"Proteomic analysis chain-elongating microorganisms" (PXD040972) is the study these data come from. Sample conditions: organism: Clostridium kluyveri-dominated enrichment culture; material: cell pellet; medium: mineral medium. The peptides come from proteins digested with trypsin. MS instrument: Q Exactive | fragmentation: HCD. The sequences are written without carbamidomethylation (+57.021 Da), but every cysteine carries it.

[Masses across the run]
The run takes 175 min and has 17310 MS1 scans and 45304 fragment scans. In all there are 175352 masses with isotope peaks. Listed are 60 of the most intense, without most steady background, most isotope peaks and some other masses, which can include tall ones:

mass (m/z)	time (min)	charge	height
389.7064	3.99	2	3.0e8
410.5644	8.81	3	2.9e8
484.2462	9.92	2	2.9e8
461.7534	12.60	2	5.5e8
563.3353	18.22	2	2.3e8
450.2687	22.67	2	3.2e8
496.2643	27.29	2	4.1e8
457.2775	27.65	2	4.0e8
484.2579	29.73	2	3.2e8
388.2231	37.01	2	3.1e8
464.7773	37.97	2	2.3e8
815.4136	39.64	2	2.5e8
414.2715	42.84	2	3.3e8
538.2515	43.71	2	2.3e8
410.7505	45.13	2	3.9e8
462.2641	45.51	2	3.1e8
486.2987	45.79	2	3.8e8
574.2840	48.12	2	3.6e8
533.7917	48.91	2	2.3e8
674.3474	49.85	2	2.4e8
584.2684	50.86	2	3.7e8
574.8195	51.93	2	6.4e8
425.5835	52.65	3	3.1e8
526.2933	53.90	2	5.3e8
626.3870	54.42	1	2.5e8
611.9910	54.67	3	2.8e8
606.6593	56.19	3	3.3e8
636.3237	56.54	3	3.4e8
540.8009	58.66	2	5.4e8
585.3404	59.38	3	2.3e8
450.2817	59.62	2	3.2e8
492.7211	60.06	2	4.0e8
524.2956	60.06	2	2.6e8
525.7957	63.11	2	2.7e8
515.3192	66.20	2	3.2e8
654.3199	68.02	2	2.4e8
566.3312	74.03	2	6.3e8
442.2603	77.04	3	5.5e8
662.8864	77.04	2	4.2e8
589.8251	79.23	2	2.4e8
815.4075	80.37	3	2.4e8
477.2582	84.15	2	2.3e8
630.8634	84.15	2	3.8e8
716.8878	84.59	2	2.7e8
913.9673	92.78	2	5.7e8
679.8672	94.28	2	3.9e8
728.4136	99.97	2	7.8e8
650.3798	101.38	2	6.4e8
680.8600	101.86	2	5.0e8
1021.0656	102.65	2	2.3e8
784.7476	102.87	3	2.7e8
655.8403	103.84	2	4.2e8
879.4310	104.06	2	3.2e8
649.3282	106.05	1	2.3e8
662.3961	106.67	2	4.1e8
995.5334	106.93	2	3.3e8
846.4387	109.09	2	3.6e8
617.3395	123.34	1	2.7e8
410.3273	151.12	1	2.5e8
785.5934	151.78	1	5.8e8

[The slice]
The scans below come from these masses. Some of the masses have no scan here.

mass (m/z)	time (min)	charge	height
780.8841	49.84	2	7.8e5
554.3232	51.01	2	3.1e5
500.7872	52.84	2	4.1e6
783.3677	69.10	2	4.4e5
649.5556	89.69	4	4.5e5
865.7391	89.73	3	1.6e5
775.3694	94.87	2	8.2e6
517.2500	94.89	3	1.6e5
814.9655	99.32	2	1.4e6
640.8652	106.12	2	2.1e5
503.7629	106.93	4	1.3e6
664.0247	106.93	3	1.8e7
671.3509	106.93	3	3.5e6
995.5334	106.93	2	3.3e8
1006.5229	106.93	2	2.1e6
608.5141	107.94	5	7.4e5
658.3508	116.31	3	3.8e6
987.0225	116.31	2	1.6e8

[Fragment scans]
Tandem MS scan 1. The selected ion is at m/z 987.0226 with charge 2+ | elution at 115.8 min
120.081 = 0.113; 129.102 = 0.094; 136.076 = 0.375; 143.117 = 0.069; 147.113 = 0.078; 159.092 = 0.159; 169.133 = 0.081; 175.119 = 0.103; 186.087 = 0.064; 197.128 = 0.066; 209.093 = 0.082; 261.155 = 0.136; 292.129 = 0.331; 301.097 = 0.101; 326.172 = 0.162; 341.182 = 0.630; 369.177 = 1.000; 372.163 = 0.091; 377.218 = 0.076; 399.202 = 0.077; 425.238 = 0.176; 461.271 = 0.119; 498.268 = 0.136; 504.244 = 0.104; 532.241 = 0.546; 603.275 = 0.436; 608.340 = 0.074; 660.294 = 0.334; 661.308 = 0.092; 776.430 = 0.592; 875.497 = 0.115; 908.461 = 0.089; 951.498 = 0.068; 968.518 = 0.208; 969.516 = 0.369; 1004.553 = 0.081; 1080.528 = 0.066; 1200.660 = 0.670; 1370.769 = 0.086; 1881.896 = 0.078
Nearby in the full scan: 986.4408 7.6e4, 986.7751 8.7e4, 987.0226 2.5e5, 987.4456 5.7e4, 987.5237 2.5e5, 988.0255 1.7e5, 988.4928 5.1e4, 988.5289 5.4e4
Hits:
  [Gln->pyro-Glu]-QSAVYAGLPVEVPAFTVNK (very strong, 99%)
Identified fragments:
120.081 = 0.113 = imm F; 129.102 = 0.094 = y1-H2O; 136.076 = 0.375 = imm Y; 143.117 = 0.069 = unknown; 147.113 = 0.078 = y1; 159.092 = 0.159 = unknown; 169.133 = 0.081 = int PV-CO; 175.119 = 0.103 = unknown; 186.087 = 0.064 = unknown; 197.128 = 0.066 = int PV; 209.093 = 0.082 = unknown; 261.155 = 0.136 = y2; 292.129 = 0.331 = int YAG; 301.097 = 0.101 = unknown; 326.172 = 0.162 = int PVE; 341.182 = 0.630 = a4; 369.177 = 1.000 = b4; 372.163 = 0.091 = unknown; 377.218 = 0.076 = unknown; 399.202 = 0.077 = unknown; 425.238 = 0.176 = int PVEV; 461.271 = 0.119 = y4; 498.268 = 0.136 = unknown; 504.244 = 0.104 = a5; 532.241 = 0.546 = b5; 603.275 = 0.436 = b6; 608.340 = 0.074 = y5; 660.294 = 0.334 = b7; 661.308 = 0.092 = unknown; 776.430 = 0.592 = y7; 875.497 = 0.115 = y8; 908.461 = 0.089 = unknown; 951.498 = 0.068 = b10-H2O; 968.518 = 0.208 = unknown; 969.516 = 0.369 = unknown; 1004.553 = 0.081 = unknown; 1080.528 = 0.066 = b11-H2O; 1200.660 = 0.670 = y11; 1370.769 = 0.086 = y13; 1881.896 = 0.078 = unknown

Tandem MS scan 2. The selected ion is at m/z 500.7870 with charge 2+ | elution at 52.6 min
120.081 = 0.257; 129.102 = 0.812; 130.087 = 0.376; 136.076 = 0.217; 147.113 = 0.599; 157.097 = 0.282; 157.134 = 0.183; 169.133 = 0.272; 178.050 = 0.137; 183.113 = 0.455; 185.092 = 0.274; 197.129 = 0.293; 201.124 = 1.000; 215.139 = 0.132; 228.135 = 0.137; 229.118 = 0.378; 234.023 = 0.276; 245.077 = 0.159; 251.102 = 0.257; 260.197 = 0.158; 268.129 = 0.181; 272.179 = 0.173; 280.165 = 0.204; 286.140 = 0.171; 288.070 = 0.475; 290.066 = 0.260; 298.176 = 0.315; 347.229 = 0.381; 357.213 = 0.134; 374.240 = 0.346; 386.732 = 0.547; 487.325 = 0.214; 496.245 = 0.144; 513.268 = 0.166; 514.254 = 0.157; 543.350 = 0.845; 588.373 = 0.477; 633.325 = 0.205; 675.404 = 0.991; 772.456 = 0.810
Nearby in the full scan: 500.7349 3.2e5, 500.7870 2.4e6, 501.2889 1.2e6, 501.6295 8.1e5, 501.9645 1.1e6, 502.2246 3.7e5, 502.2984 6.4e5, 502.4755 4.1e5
Hits:
  IDPSTLNLK (very strong, 99%)
Identified fragments:
120.081 = 0.257 = unknown; 129.102 = 0.812 = y1-H2O; 130.087 = 0.376 = y1-NH3; 136.076 = 0.217 = unknown; 147.113 = 0.599 = y1; 157.097 = 0.282 = int PS-CO; 157.134 = 0.183 = unknown; 169.133 = 0.272 = unknown; 178.050 = 0.137 = unknown; 183.113 = 0.455 = unknown; 185.092 = 0.274 = int PS; 197.129 = 0.293 = int TL-H2O; 201.124 = 1.000 = a2; 215.139 = 0.132 = int TL; 228.135 = 0.137 = int LN; 229.118 = 0.378 = b2; 234.023 = 0.276 = unknown; 245.077 = 0.159 = unknown; 251.102 = 0.257 = unknown; 260.197 = 0.158 = y2; 268.129 = 0.181 = int PST-H2O; 272.179 = 0.173 = unknown; 280.165 = 0.204 = unknown; 286.140 = 0.171 = int PST; 288.070 = 0.475 = unknown; 290.066 = 0.260 = unknown; 298.176 = 0.315 = a3; 347.229 = 0.381 = unknown; 357.213 = 0.134 = y3-NH3; 374.240 = 0.346 = y3; 386.732 = 0.547 = y7²⁺; 487.325 = 0.214 = y4; 496.245 = 0.144 = b5-H2O; 513.268 = 0.166 = int PSTLN; 514.254 = 0.157 = b5; 543.350 = 0.845 = unknown; 588.373 = 0.477 = y5; 633.325 = 0.205 = unknown; 675.404 = 0.991 = y6; 772.456 = 0.810 = y7

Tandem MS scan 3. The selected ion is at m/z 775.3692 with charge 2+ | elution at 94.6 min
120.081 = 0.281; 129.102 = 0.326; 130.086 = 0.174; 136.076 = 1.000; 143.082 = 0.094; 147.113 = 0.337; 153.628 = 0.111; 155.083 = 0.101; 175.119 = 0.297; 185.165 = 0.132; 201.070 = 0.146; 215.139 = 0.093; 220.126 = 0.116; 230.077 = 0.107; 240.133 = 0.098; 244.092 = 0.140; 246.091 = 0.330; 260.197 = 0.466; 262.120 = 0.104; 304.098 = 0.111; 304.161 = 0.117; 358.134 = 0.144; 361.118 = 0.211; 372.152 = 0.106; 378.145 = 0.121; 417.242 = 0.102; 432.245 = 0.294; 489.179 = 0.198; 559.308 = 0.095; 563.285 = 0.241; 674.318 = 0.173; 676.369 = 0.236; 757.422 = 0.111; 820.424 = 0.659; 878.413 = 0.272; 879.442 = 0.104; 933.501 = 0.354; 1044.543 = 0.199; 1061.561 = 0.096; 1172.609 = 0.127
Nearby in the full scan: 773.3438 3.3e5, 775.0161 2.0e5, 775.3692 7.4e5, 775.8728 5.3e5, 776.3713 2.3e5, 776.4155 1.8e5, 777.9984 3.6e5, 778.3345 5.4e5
Hits:
  MNDQQLGSLMGDIK (very strong, 99%)
Identified fragments:
120.081 = 0.281 = unknown; 129.102 = 0.326 = y1-H2O; 130.086 = 0.174 = y1-NH3; 136.076 = 1.000 = unknown; 143.082 = 0.094 = unknown; 147.113 = 0.337 = y1; 153.628 = 0.111 = unknown; 155.083 = 0.101 = unknown; 175.119 = 0.297 = unknown; 185.165 = 0.132 = unknown; 201.070 = 0.146 = unknown; 215.139 = 0.093 = unknown; 220.126 = 0.116 = unknown; 230.077 = 0.107 = int ND; 240.133 = 0.098 = unknown; 244.092 = 0.140 = int DQ; 246.091 = 0.330 = b2; 260.197 = 0.466 = y2; 262.120 = 0.104 = unknown; 304.098 = 0.111 = int MGD; 304.161 = 0.117 = unknown; 358.134 = 0.144 = int NDQ; 361.118 = 0.211 = b3; 372.152 = 0.106 = int DQQ; 378.145 = 0.121 = unknown; 417.242 = 0.102 = unknown; 432.245 = 0.294 = y4; 489.179 = 0.198 = b4; 559.308 = 0.095 = unknown; 563.285 = 0.241 = y5; 674.318 = 0.173 = unknown; 676.369 = 0.236 = y6; 757.422 = 0.111 = unknown; 820.424 = 0.659 = y8; 878.413 = 0.272 = unknown; 879.442 = 0.104 = unknown; 933.501 = 0.354 = y9; 1044.543 = 0.199 = y10-NH3; 1061.561 = 0.096 = y10; 1172.609 = 0.127 = y11-NH3

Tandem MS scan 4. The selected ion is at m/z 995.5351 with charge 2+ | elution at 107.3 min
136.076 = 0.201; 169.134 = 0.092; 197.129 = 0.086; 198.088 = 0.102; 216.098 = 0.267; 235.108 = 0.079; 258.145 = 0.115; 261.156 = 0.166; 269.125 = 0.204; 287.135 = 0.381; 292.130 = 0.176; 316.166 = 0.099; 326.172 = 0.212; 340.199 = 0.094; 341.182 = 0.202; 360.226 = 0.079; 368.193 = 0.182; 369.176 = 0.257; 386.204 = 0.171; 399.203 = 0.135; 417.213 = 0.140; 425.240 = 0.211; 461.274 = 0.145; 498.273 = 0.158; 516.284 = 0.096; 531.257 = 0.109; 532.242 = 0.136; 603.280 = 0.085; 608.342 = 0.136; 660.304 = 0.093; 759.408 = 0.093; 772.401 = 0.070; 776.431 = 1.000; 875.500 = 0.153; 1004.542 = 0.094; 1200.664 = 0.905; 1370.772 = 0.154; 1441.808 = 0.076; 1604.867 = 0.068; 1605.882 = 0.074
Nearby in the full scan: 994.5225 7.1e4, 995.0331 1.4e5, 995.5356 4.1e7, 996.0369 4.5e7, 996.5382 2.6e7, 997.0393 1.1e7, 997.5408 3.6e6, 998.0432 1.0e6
Compared with scan 1, this peptide measures about 17.03 Da heavier. The peaks in common include scan 1's y2, y4, y5, y7, y8, y11 and y13. Moved by the same mass: that scan's b4 to 386.204.
Hits:
  QSAVYAGLPVEVPAFTVNK (very strong, 99%)
Identified fragments:
136.076 = 0.201 = imm Y; 169.134 = 0.092 = int PV-CO; 197.129 = 0.086 = int PV; 198.088 = 0.102 = b2-H2O; 216.098 = 0.267 = b2; 235.108 = 0.079 = int YA; 258.145 = 0.115 = int SAV; 261.156 = 0.166 = y2; 269.125 = 0.204 = b3-H2O; 287.135 = 0.381 = b3; 292.130 = 0.176 = int YAG; 316.166 = 0.099 = int PAF; 326.172 = 0.212 = int PVE; 340.199 = 0.094 = unknown; 341.182 = 0.202 = unknown; 360.226 = 0.079 = y3; 368.193 = 0.182 = b4-H2O; 369.176 = 0.257 = b4-NH3; 386.204 = 0.171 = b4; 399.203 = 0.135 = unknown; 417.213 = 0.140 = int PAFT; 425.240 = 0.211 = int PVEV; 461.274 = 0.145 = y4; 498.273 = 0.158 = unknown; 516.284 = 0.096 = int PAFTV; 531.257 = 0.109 = b5-H2O; 532.242 = 0.136 = b5-NH3; 603.280 = 0.085 = b6-NH3; 608.342 = 0.136 = y5; 660.304 = 0.093 = b7-NH3; 759.408 = 0.093 = y7-NH3; 772.401 = 0.070 = b8-H2O; 776.431 = 1.000 = y7; 875.500 = 0.153 = y8; 1004.542 = 0.094 = y9; 1200.664 = 0.905 = y11; 1370.772 = 0.154 = y13; 1441.808 = 0.076 = y14; 1604.867 = 0.068 = y15; 1605.882 = 0.074 = y15 isotope

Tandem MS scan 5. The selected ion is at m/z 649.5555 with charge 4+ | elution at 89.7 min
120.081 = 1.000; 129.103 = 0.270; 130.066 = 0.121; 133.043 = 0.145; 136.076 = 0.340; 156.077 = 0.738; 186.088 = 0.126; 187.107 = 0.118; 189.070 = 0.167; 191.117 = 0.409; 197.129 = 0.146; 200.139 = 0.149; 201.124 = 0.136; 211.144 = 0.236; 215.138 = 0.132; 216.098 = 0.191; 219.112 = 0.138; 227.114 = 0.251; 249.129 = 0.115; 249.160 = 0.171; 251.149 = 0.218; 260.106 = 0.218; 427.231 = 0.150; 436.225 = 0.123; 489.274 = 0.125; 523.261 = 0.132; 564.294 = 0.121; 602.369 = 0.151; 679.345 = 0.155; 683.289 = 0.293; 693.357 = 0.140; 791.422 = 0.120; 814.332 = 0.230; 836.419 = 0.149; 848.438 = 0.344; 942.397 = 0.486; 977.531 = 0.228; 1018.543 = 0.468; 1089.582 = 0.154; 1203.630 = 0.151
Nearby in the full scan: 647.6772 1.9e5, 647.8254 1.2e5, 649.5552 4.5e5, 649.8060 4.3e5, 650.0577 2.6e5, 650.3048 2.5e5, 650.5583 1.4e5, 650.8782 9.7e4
Hits:
  LHNASCMAGMAFTNAGLGINHSLAH (very strong, 99%)
Identified fragments:
120.081 = 1.000 = imm F; 129.103 = 0.270 = unknown; 130.066 = 0.121 = unknown; 133.043 = 0.145 = imm C(cam); 136.076 = 0.340 = unknown; 156.077 = 0.738 = y1; 186.088 = 0.126 = int NA; 187.107 = 0.118 = unknown; 189.070 = 0.167 = int GM; 191.117 = 0.409 = int AF-CO; 197.129 = 0.146 = unknown; 200.139 = 0.149 = unknown; 201.124 = 0.136 = int SL; 211.144 = 0.236 = unknown; 215.138 = 0.132 = unknown; 216.098 = 0.191 = int TN; 219.112 = 0.138 = int AF; 227.114 = 0.251 = y2; 249.129 = 0.115 = unknown; 249.160 = 0.171 = unknown; 251.149 = 0.218 = b2; 260.106 = 0.218 = int MAG; 427.231 = 0.150 = y4; 436.225 = 0.123 = b4; 489.274 = 0.125 = unknown; 523.261 = 0.132 = b5; 564.294 = 0.121 = y5; 602.369 = 0.151 = unknown; 679.345 = 0.155 = unknown; 683.289 = 0.293 = b6; 693.357 = 0.140 = unknown; 791.422 = 0.120 = y7; 814.332 = 0.230 = b7; 836.419 = 0.149 = unknown; 848.438 = 0.344 = y8; 942.397 = 0.486 = b9; 977.531 = 0.228 = unknown; 1018.543 = 0.468 = y10; 1089.582 = 0.154 = y11; 1203.630 = 0.151 = y12

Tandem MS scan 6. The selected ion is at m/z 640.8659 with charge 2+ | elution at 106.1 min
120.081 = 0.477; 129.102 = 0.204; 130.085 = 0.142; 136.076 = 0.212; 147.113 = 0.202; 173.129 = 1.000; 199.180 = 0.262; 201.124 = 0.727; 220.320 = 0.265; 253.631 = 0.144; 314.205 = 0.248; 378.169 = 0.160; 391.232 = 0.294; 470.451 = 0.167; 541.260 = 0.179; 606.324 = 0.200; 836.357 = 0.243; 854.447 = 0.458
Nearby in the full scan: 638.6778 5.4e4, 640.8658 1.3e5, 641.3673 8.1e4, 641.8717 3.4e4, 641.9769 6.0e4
Hits:
  TVLITFTNPFK (strong, 95%)
Identified fragments:
120.081 = 0.477 = imm F; 129.102 = 0.204 = y1-H2O; 130.085 = 0.142 = y1-NH3; 136.076 = 0.212 = unknown; 147.113 = 0.202 = y1; 173.129 = 1.000 = a2; 199.180 = 0.262 = unknown; 201.124 = 0.727 = b2; 220.320 = 0.265 = unknown; 253.631 = 0.144 = unknown; 314.205 = 0.248 = b3; 378.169 = 0.160 = unknown; 391.232 = 0.294 = y3; 470.451 = 0.167 = unknown; 541.260 = 0.179 = unknown; 606.324 = 0.200 = y5; 836.357 = 0.243 = unknown; 854.447 = 0.458 = y7

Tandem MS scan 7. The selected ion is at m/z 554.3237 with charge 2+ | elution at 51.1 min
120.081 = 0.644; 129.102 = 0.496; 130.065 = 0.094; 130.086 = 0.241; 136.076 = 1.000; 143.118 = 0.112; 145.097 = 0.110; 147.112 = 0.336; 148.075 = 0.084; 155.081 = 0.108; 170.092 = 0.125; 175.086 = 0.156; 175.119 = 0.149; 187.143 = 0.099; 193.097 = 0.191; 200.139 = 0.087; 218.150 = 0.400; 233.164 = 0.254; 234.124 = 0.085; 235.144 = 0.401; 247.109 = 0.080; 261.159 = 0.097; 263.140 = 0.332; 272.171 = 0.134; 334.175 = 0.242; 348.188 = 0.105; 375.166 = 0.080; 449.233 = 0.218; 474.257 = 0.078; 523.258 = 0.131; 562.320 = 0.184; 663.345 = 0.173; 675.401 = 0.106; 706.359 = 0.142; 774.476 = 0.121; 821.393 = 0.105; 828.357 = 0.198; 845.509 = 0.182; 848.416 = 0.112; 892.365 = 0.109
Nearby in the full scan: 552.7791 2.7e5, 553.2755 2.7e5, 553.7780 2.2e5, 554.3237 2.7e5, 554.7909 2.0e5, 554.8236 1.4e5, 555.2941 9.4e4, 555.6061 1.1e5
Hits:
  VYAVIITGSGK (very strong, 99%)
Identified fragments:
120.081 = 0.644 = unknown; 129.102 = 0.496 = y1-H2O; 130.065 = 0.094 = unknown; 130.086 = 0.241 = y1-NH3; 136.076 = 1.000 = imm Y; 143.118 = 0.112 = unknown; 145.097 = 0.110 = unknown; 147.112 = 0.336 = y1; 148.075 = 0.084 = unknown; 155.081 = 0.108 = unknown; 170.092 = 0.125 = unknown; 175.086 = 0.156 = unknown; 175.119 = 0.149 = unknown; 187.143 = 0.099 = unknown; 193.097 = 0.191 = unknown; 200.139 = 0.087 = unknown; 218.150 = 0.400 = unknown; 233.164 = 0.254 = unknown; 234.124 = 0.085 = unknown; 235.144 = 0.401 = a2; 247.109 = 0.080 = unknown; 261.159 = 0.097 = unknown; 263.140 = 0.332 = b2; 272.171 = 0.134 = unknown; 334.175 = 0.242 = b3; 348.188 = 0.105 = y4; 375.166 = 0.080 = unknown; 449.233 = 0.218 = y5; 474.257 = 0.078 = unknown; 523.258 = 0.131 = unknown; 562.320 = 0.184 = y6; 663.345 = 0.173 = unknown; 675.401 = 0.106 = y7; 706.359 = 0.142 = unknown; 774.476 = 0.121 = y8; 821.393 = 0.105 = unknown; 828.357 = 0.198 = unknown; 845.509 = 0.182 = y9; 848.416 = 0.112 = unknown; 892.365 = 0.109 = unknown

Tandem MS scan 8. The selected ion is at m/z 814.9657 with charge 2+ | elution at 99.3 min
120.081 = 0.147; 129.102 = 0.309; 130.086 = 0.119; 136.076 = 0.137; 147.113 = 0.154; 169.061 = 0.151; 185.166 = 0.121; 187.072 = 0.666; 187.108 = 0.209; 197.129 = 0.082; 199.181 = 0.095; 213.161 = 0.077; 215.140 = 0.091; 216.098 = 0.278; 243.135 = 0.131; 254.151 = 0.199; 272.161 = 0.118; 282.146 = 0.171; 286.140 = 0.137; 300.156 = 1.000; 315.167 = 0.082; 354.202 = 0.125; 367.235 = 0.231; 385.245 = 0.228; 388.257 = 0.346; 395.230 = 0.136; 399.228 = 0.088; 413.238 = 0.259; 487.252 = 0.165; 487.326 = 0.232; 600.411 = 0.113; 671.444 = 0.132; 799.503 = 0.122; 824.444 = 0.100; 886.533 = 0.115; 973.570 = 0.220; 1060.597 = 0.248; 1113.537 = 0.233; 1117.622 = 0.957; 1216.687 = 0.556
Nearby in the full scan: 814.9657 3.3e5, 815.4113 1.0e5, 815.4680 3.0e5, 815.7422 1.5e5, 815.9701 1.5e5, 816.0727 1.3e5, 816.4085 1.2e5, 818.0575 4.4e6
Hits:
  EGLIVGSSSGAALVGALK (very strong, 99%)
Identified fragments:
120.081 = 0.147 = unknown; 129.102 = 0.309 = y1-H2O; 130.086 = 0.119 = y1-NH3; 136.076 = 0.137 = unknown; 147.113 = 0.154 = y1; 169.061 = 0.151 = b2-H2O; 185.166 = 0.121 = int IV-CO; 187.072 = 0.666 = b2; 187.108 = 0.209 = unknown; 197.129 = 0.082 = unknown; 199.181 = 0.095 = unknown; 213.161 = 0.077 = int IV; 215.140 = 0.091 = unknown; 216.098 = 0.278 = int SGA; 243.135 = 0.131 = unknown; 254.151 = 0.199 = unknown; 272.161 = 0.118 = a3; 282.146 = 0.171 = b3-H2O; 286.140 = 0.137 = unknown; 300.156 = 1.000 = b3; 315.167 = 0.082 = unknown; 354.202 = 0.125 = unknown; 367.235 = 0.231 = unknown; 385.245 = 0.228 = a4; 388.257 = 0.346 = y4; 395.230 = 0.136 = b4-H2O; 399.228 = 0.088 = unknown; 413.238 = 0.259 = b4; 487.252 = 0.165 = unknown; 487.326 = 0.232 = y5; 600.411 = 0.113 = y6; 671.444 = 0.132 = y7; 799.503 = 0.122 = y9; 824.444 = 0.100 = unknown; 886.533 = 0.115 = y10; 973.570 = 0.220 = y11; 1060.597 = 0.248 = y12; 1113.537 = 0.233 = unknown; 1117.622 = 0.957 = y13; 1216.687 = 0.556 = y14

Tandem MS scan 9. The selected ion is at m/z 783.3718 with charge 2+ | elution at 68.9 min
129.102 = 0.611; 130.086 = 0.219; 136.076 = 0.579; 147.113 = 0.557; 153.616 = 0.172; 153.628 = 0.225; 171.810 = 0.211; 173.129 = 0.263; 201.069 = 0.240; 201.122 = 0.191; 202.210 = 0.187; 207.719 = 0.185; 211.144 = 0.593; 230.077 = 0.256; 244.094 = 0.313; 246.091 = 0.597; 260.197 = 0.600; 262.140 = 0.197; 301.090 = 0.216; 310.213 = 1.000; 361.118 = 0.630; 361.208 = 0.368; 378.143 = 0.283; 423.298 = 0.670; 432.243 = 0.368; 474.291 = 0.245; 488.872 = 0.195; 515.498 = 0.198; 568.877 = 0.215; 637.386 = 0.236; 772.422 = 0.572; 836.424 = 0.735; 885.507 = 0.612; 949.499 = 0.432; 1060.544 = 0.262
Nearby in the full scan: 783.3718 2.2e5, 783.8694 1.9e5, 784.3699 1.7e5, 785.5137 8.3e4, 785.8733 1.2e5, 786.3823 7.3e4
Compared with scan 3, the neutral mass is about 16.01 Da heavier. Shared peaks include that scan's b2, b3, y1, y2 and y4. Shifted by that mass: scan 3's y8 to 836.424, y9 to 949.499.
Hits:
  MNDQQLGSLM[Oxidation]GDIK (very strong, 99%)
Identified fragments:
129.102 = 0.611 = y1-H2O; 130.086 = 0.219 = y1-NH3; 136.076 = 0.579 = unknown; 147.113 = 0.557 = y1; 153.616 = 0.172 = unknown; 153.628 = 0.225 = unknown; 171.810 = 0.211 = unknown; 173.129 = 0.263 = unknown; 201.069 = 0.240 = unknown; 201.122 = 0.191 = unknown; 202.210 = 0.187 = unknown; 207.719 = 0.185 = unknown; 211.144 = 0.593 = unknown; 230.077 = 0.256 = unknown; 244.094 = 0.313 = unknown; 246.091 = 0.597 = b2; 260.197 = 0.600 = y2; 262.140 = 0.197 = unknown; 301.090 = 0.216 = unknown; 310.213 = 1.000 = unknown; 361.118 = 0.630 = b3; 361.208 = 0.368 = unknown; 378.143 = 0.283 = unknown; 423.298 = 0.670 = unknown; 432.243 = 0.368 = y4; 474.291 = 0.245 = unknown; 488.872 = 0.195 = unknown; 515.498 = 0.198 = unknown; 568.877 = 0.215 = unknown; 637.386 = 0.236 = unknown; 772.422 = 0.572 = y8-CH4SO; 836.424 = 0.735 = y8; 885.507 = 0.612 = y9-CH4SO; 949.499 = 0.432 = y9; 1060.544 = 0.262 = y10-NH3

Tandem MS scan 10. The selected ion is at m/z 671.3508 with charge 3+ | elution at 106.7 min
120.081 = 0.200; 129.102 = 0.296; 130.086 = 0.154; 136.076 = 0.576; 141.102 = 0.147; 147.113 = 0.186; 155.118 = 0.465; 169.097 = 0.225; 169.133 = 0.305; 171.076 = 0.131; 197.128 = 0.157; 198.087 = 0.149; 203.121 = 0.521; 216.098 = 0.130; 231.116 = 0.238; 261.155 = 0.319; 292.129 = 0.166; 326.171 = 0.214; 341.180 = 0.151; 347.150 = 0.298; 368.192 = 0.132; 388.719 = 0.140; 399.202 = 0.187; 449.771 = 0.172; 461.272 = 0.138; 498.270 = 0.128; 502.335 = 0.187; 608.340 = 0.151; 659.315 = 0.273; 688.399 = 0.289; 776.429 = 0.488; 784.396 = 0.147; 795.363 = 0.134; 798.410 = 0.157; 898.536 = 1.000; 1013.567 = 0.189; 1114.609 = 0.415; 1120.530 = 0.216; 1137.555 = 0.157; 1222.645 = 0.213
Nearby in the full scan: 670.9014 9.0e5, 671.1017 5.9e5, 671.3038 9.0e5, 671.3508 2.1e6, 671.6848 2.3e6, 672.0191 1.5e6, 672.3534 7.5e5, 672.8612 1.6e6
Hits:
  QSAVYAGLPVEVPAFTVNK with a sodium ion in place of a proton (+21.982 Da) (unlocalised) (weak, 40%)
  other (weak, 60%)
Identified fragments:
120.081 = 0.200 = imm F; 129.102 = 0.296 = y1-H2O; 130.086 = 0.154 = y1-NH3; 136.076 = 0.576 = imm Y; 141.102 = 0.147 = unknown; 147.113 = 0.186 = y1; 155.118 = 0.465 = unknown; 169.097 = 0.225 = unknown; 169.133 = 0.305 = unknown; 171.076 = 0.131 = unknown; 197.128 = 0.157 = unknown; 198.087 = 0.149 = b2-H2O; 203.121 = 0.521 = unknown; 216.098 = 0.130 = b2; 231.116 = 0.238 = unknown; 261.155 = 0.319 = y2; 292.129 = 0.166 = int YAG; 326.171 = 0.214 = unknown; 341.180 = 0.151 = unknown; 347.150 = 0.298 = unknown; 368.192 = 0.132 = b4-H2O; 388.719 = 0.140 = y7²⁺; 399.202 = 0.187 = unknown; 449.771 = 0.172 = unknown; 461.272 = 0.138 = y4; 498.270 = 0.128 = unknown; 502.335 = 0.187 = unknown; 608.340 = 0.151 = y5; 659.315 = 0.273 = b7-H2O; 688.399 = 0.289 = unknown; 776.429 = 0.488 = y7; 784.396 = 0.147 = unknown; 795.363 = 0.134 = unknown; 798.410 = 0.157 = unknown; 898.536 = 1.000 = unknown; 1013.567 = 0.189 = unknown; 1114.609 = 0.415 = unknown; 1120.530 = 0.216 = b11-NH3; 1137.555 = 0.157 = b11; 1222.645 = 0.213 = y11

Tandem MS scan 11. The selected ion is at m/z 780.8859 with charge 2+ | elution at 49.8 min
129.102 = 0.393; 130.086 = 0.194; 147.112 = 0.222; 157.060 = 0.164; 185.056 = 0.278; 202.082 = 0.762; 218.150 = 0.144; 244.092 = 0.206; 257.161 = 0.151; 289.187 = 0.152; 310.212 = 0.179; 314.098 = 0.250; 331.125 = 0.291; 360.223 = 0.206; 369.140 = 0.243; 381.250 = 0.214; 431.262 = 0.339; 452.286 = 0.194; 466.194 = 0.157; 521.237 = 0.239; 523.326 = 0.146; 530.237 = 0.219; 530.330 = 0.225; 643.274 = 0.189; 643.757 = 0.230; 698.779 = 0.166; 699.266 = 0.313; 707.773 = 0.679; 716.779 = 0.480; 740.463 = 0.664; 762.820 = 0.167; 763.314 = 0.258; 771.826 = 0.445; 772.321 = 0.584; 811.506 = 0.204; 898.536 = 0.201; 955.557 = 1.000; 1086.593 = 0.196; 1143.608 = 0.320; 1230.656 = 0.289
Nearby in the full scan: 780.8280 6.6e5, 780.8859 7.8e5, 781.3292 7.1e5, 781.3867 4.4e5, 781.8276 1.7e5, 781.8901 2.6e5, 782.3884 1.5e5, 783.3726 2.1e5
Hits:
  SNESGMGSAPIVAAAAK (very strong, 99%)
Identified fragments:
129.102 = 0.393 = y1-H2O; 130.086 = 0.194 = y1-NH3; 147.112 = 0.222 = y1; 157.060 = 0.164 = unknown; 185.056 = 0.278 = b2-NH3; 202.082 = 0.762 = b2; 218.150 = 0.144 = y2; 244.092 = 0.206 = int NE; 257.161 = 0.151 = unknown; 289.187 = 0.152 = y3; 310.212 = 0.179 = int PIV; 314.098 = 0.250 = b3-NH3; 331.125 = 0.291 = b3; 360.223 = 0.206 = y4; 369.140 = 0.243 = unknown; 381.250 = 0.214 = int APIV; 431.262 = 0.339 = y5; 452.286 = 0.194 = int PIVAA; 466.194 = 0.157 = unknown; 521.237 = 0.239 = unknown; 523.326 = 0.146 = int PIVAAA; 530.237 = 0.219 = unknown; 530.330 = 0.225 = y6; 643.274 = 0.189 = unknown; 643.757 = 0.230 = unknown; 698.779 = 0.166 = unknown; 699.266 = 0.313 = unknown; 707.773 = 0.679 = unknown; 716.779 = 0.480 = unknown; 740.463 = 0.664 = y8; 762.820 = 0.167 = unknown; 763.314 = 0.258 = unknown; 771.826 = 0.445 = unknown; 772.321 = 0.584 = unknown; 811.506 = 0.204 = y9; 898.536 = 0.201 = y10; 955.557 = 1.000 = y11; 1086.593 = 0.196 = y12; 1143.608 = 0.320 = y13; 1230.656 = 0.289 = y14

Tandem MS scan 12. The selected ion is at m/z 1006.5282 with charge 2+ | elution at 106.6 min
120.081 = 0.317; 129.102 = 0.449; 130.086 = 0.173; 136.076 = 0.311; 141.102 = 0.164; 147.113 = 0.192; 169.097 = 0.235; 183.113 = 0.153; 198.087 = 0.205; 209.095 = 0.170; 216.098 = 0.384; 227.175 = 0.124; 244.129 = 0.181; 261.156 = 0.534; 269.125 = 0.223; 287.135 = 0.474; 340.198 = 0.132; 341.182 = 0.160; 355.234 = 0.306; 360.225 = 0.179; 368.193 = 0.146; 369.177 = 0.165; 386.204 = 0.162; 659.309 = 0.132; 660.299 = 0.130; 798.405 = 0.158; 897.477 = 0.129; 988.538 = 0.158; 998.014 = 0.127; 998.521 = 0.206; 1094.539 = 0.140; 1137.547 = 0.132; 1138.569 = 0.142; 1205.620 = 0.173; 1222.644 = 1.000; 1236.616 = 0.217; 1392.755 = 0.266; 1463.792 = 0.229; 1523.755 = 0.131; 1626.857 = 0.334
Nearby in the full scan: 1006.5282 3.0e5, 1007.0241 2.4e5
Compared with scan 4, the neutral mass is about 21.99 Da heavier. Shared peaks include scan 4's b2, b3, b4, y2 and y3. Moved by the same mass: that scan's y11 to 1222.644, y13 to 1392.755, y14 to 1463.792, y15 to 1626.857.
Hits:
  QSAVYAGLPVEVPAFTVNK plus a sodium ion in place of a proton (+21.982 Da), site not determined (strong, 90%)
Identified fragments:
120.081 = 0.317 = imm F; 129.102 = 0.449 = y1-H2O; 130.086 = 0.173 = y1-NH3; 136.076 = 0.311 = imm Y; 141.102 = 0.164 = int PA-CO; 147.113 = 0.192 = y1; 169.097 = 0.235 = int PA; 183.113 = 0.153 = unknown; 198.087 = 0.205 = b2-H2O; 209.095 = 0.170 = unknown; 216.098 = 0.384 = b2; 227.175 = 0.124 = unknown; 244.129 = 0.181 = y2-NH3; 261.156 = 0.534 = y2; 269.125 = 0.223 = b3-H2O; 287.135 = 0.474 = b3; 340.198 = 0.132 = unknown; 341.182 = 0.160 = unknown; 355.234 = 0.306 = unknown; 360.225 = 0.179 = y3; 368.193 = 0.146 = b4-H2O; 369.177 = 0.165 = b4-NH3; 386.204 = 0.162 = b4; 659.309 = 0.132 = b7-H2O; 660.299 = 0.130 = b7-NH3; 798.405 = 0.158 = unknown; 897.477 = 0.129 = unknown; 988.538 = 0.158 = unknown; 998.014 = 0.127 = parent-NH3²⁺; 998.521 = 0.206 = parent-NH3²⁺ isotope; 1094.539 = 0.140 = unknown; 1137.547 = 0.132 = b11; 1138.569 = 0.142 = unknown; 1205.620 = 0.173 = y11-NH3; 1222.644 = 1.000 = y11; 1236.616 = 0.217 = b12; 1392.755 = 0.266 = y13; 1463.792 = 0.229 = y14; 1523.755 = 0.131 = unknown; 1626.857 = 0.334 = y15

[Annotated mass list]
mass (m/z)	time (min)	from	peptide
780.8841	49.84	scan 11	SNESGMGSAPIVAAAAK
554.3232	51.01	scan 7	VYAVIITGSGK
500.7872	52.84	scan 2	IDPSTLNLK
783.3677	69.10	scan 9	MNDQQLGSLM[Oxidation]GDIK
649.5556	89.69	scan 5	LHNASCMAGMAFTNAGLGINHSLAH
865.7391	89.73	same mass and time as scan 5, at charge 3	LHNASCMAGMAFTNAGLGINHSLAH
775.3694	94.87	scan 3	MNDQQLGSLMGDIK
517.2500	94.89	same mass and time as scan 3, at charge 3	MNDQQLGSLMGDIK
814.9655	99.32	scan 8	EGLIVGSSSGAALVGALK
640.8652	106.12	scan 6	TVLITFTNPFK
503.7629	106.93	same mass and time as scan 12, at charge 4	QSAVYAGLPVEVPAFTVNK plus a sodium ion in place of a proton (+21.982 Da), site not determined
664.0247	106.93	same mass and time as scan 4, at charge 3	QSAVYAGLPVEVPAFTVNK
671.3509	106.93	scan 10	QSAVYAGLPVEVPAFTVNK, carrying a sodium ion in place of a proton (+21.982 Da) at an undetermined site (only a guess)
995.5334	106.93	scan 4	QSAVYAGLPVEVPAFTVNK
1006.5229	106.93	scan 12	QSAVYAGLPVEVPAFTVNK and a sodium ion in place of a proton (+21.982 Da), position not fixed by the fragments
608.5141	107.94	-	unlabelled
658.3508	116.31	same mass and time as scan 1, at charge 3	[Gln->pyro-Glu]-QSAVYAGLPVEVPAFTVNK
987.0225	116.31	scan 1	[Gln->pyro-Glu]-QSAVYAGLPVEVPAFTVNK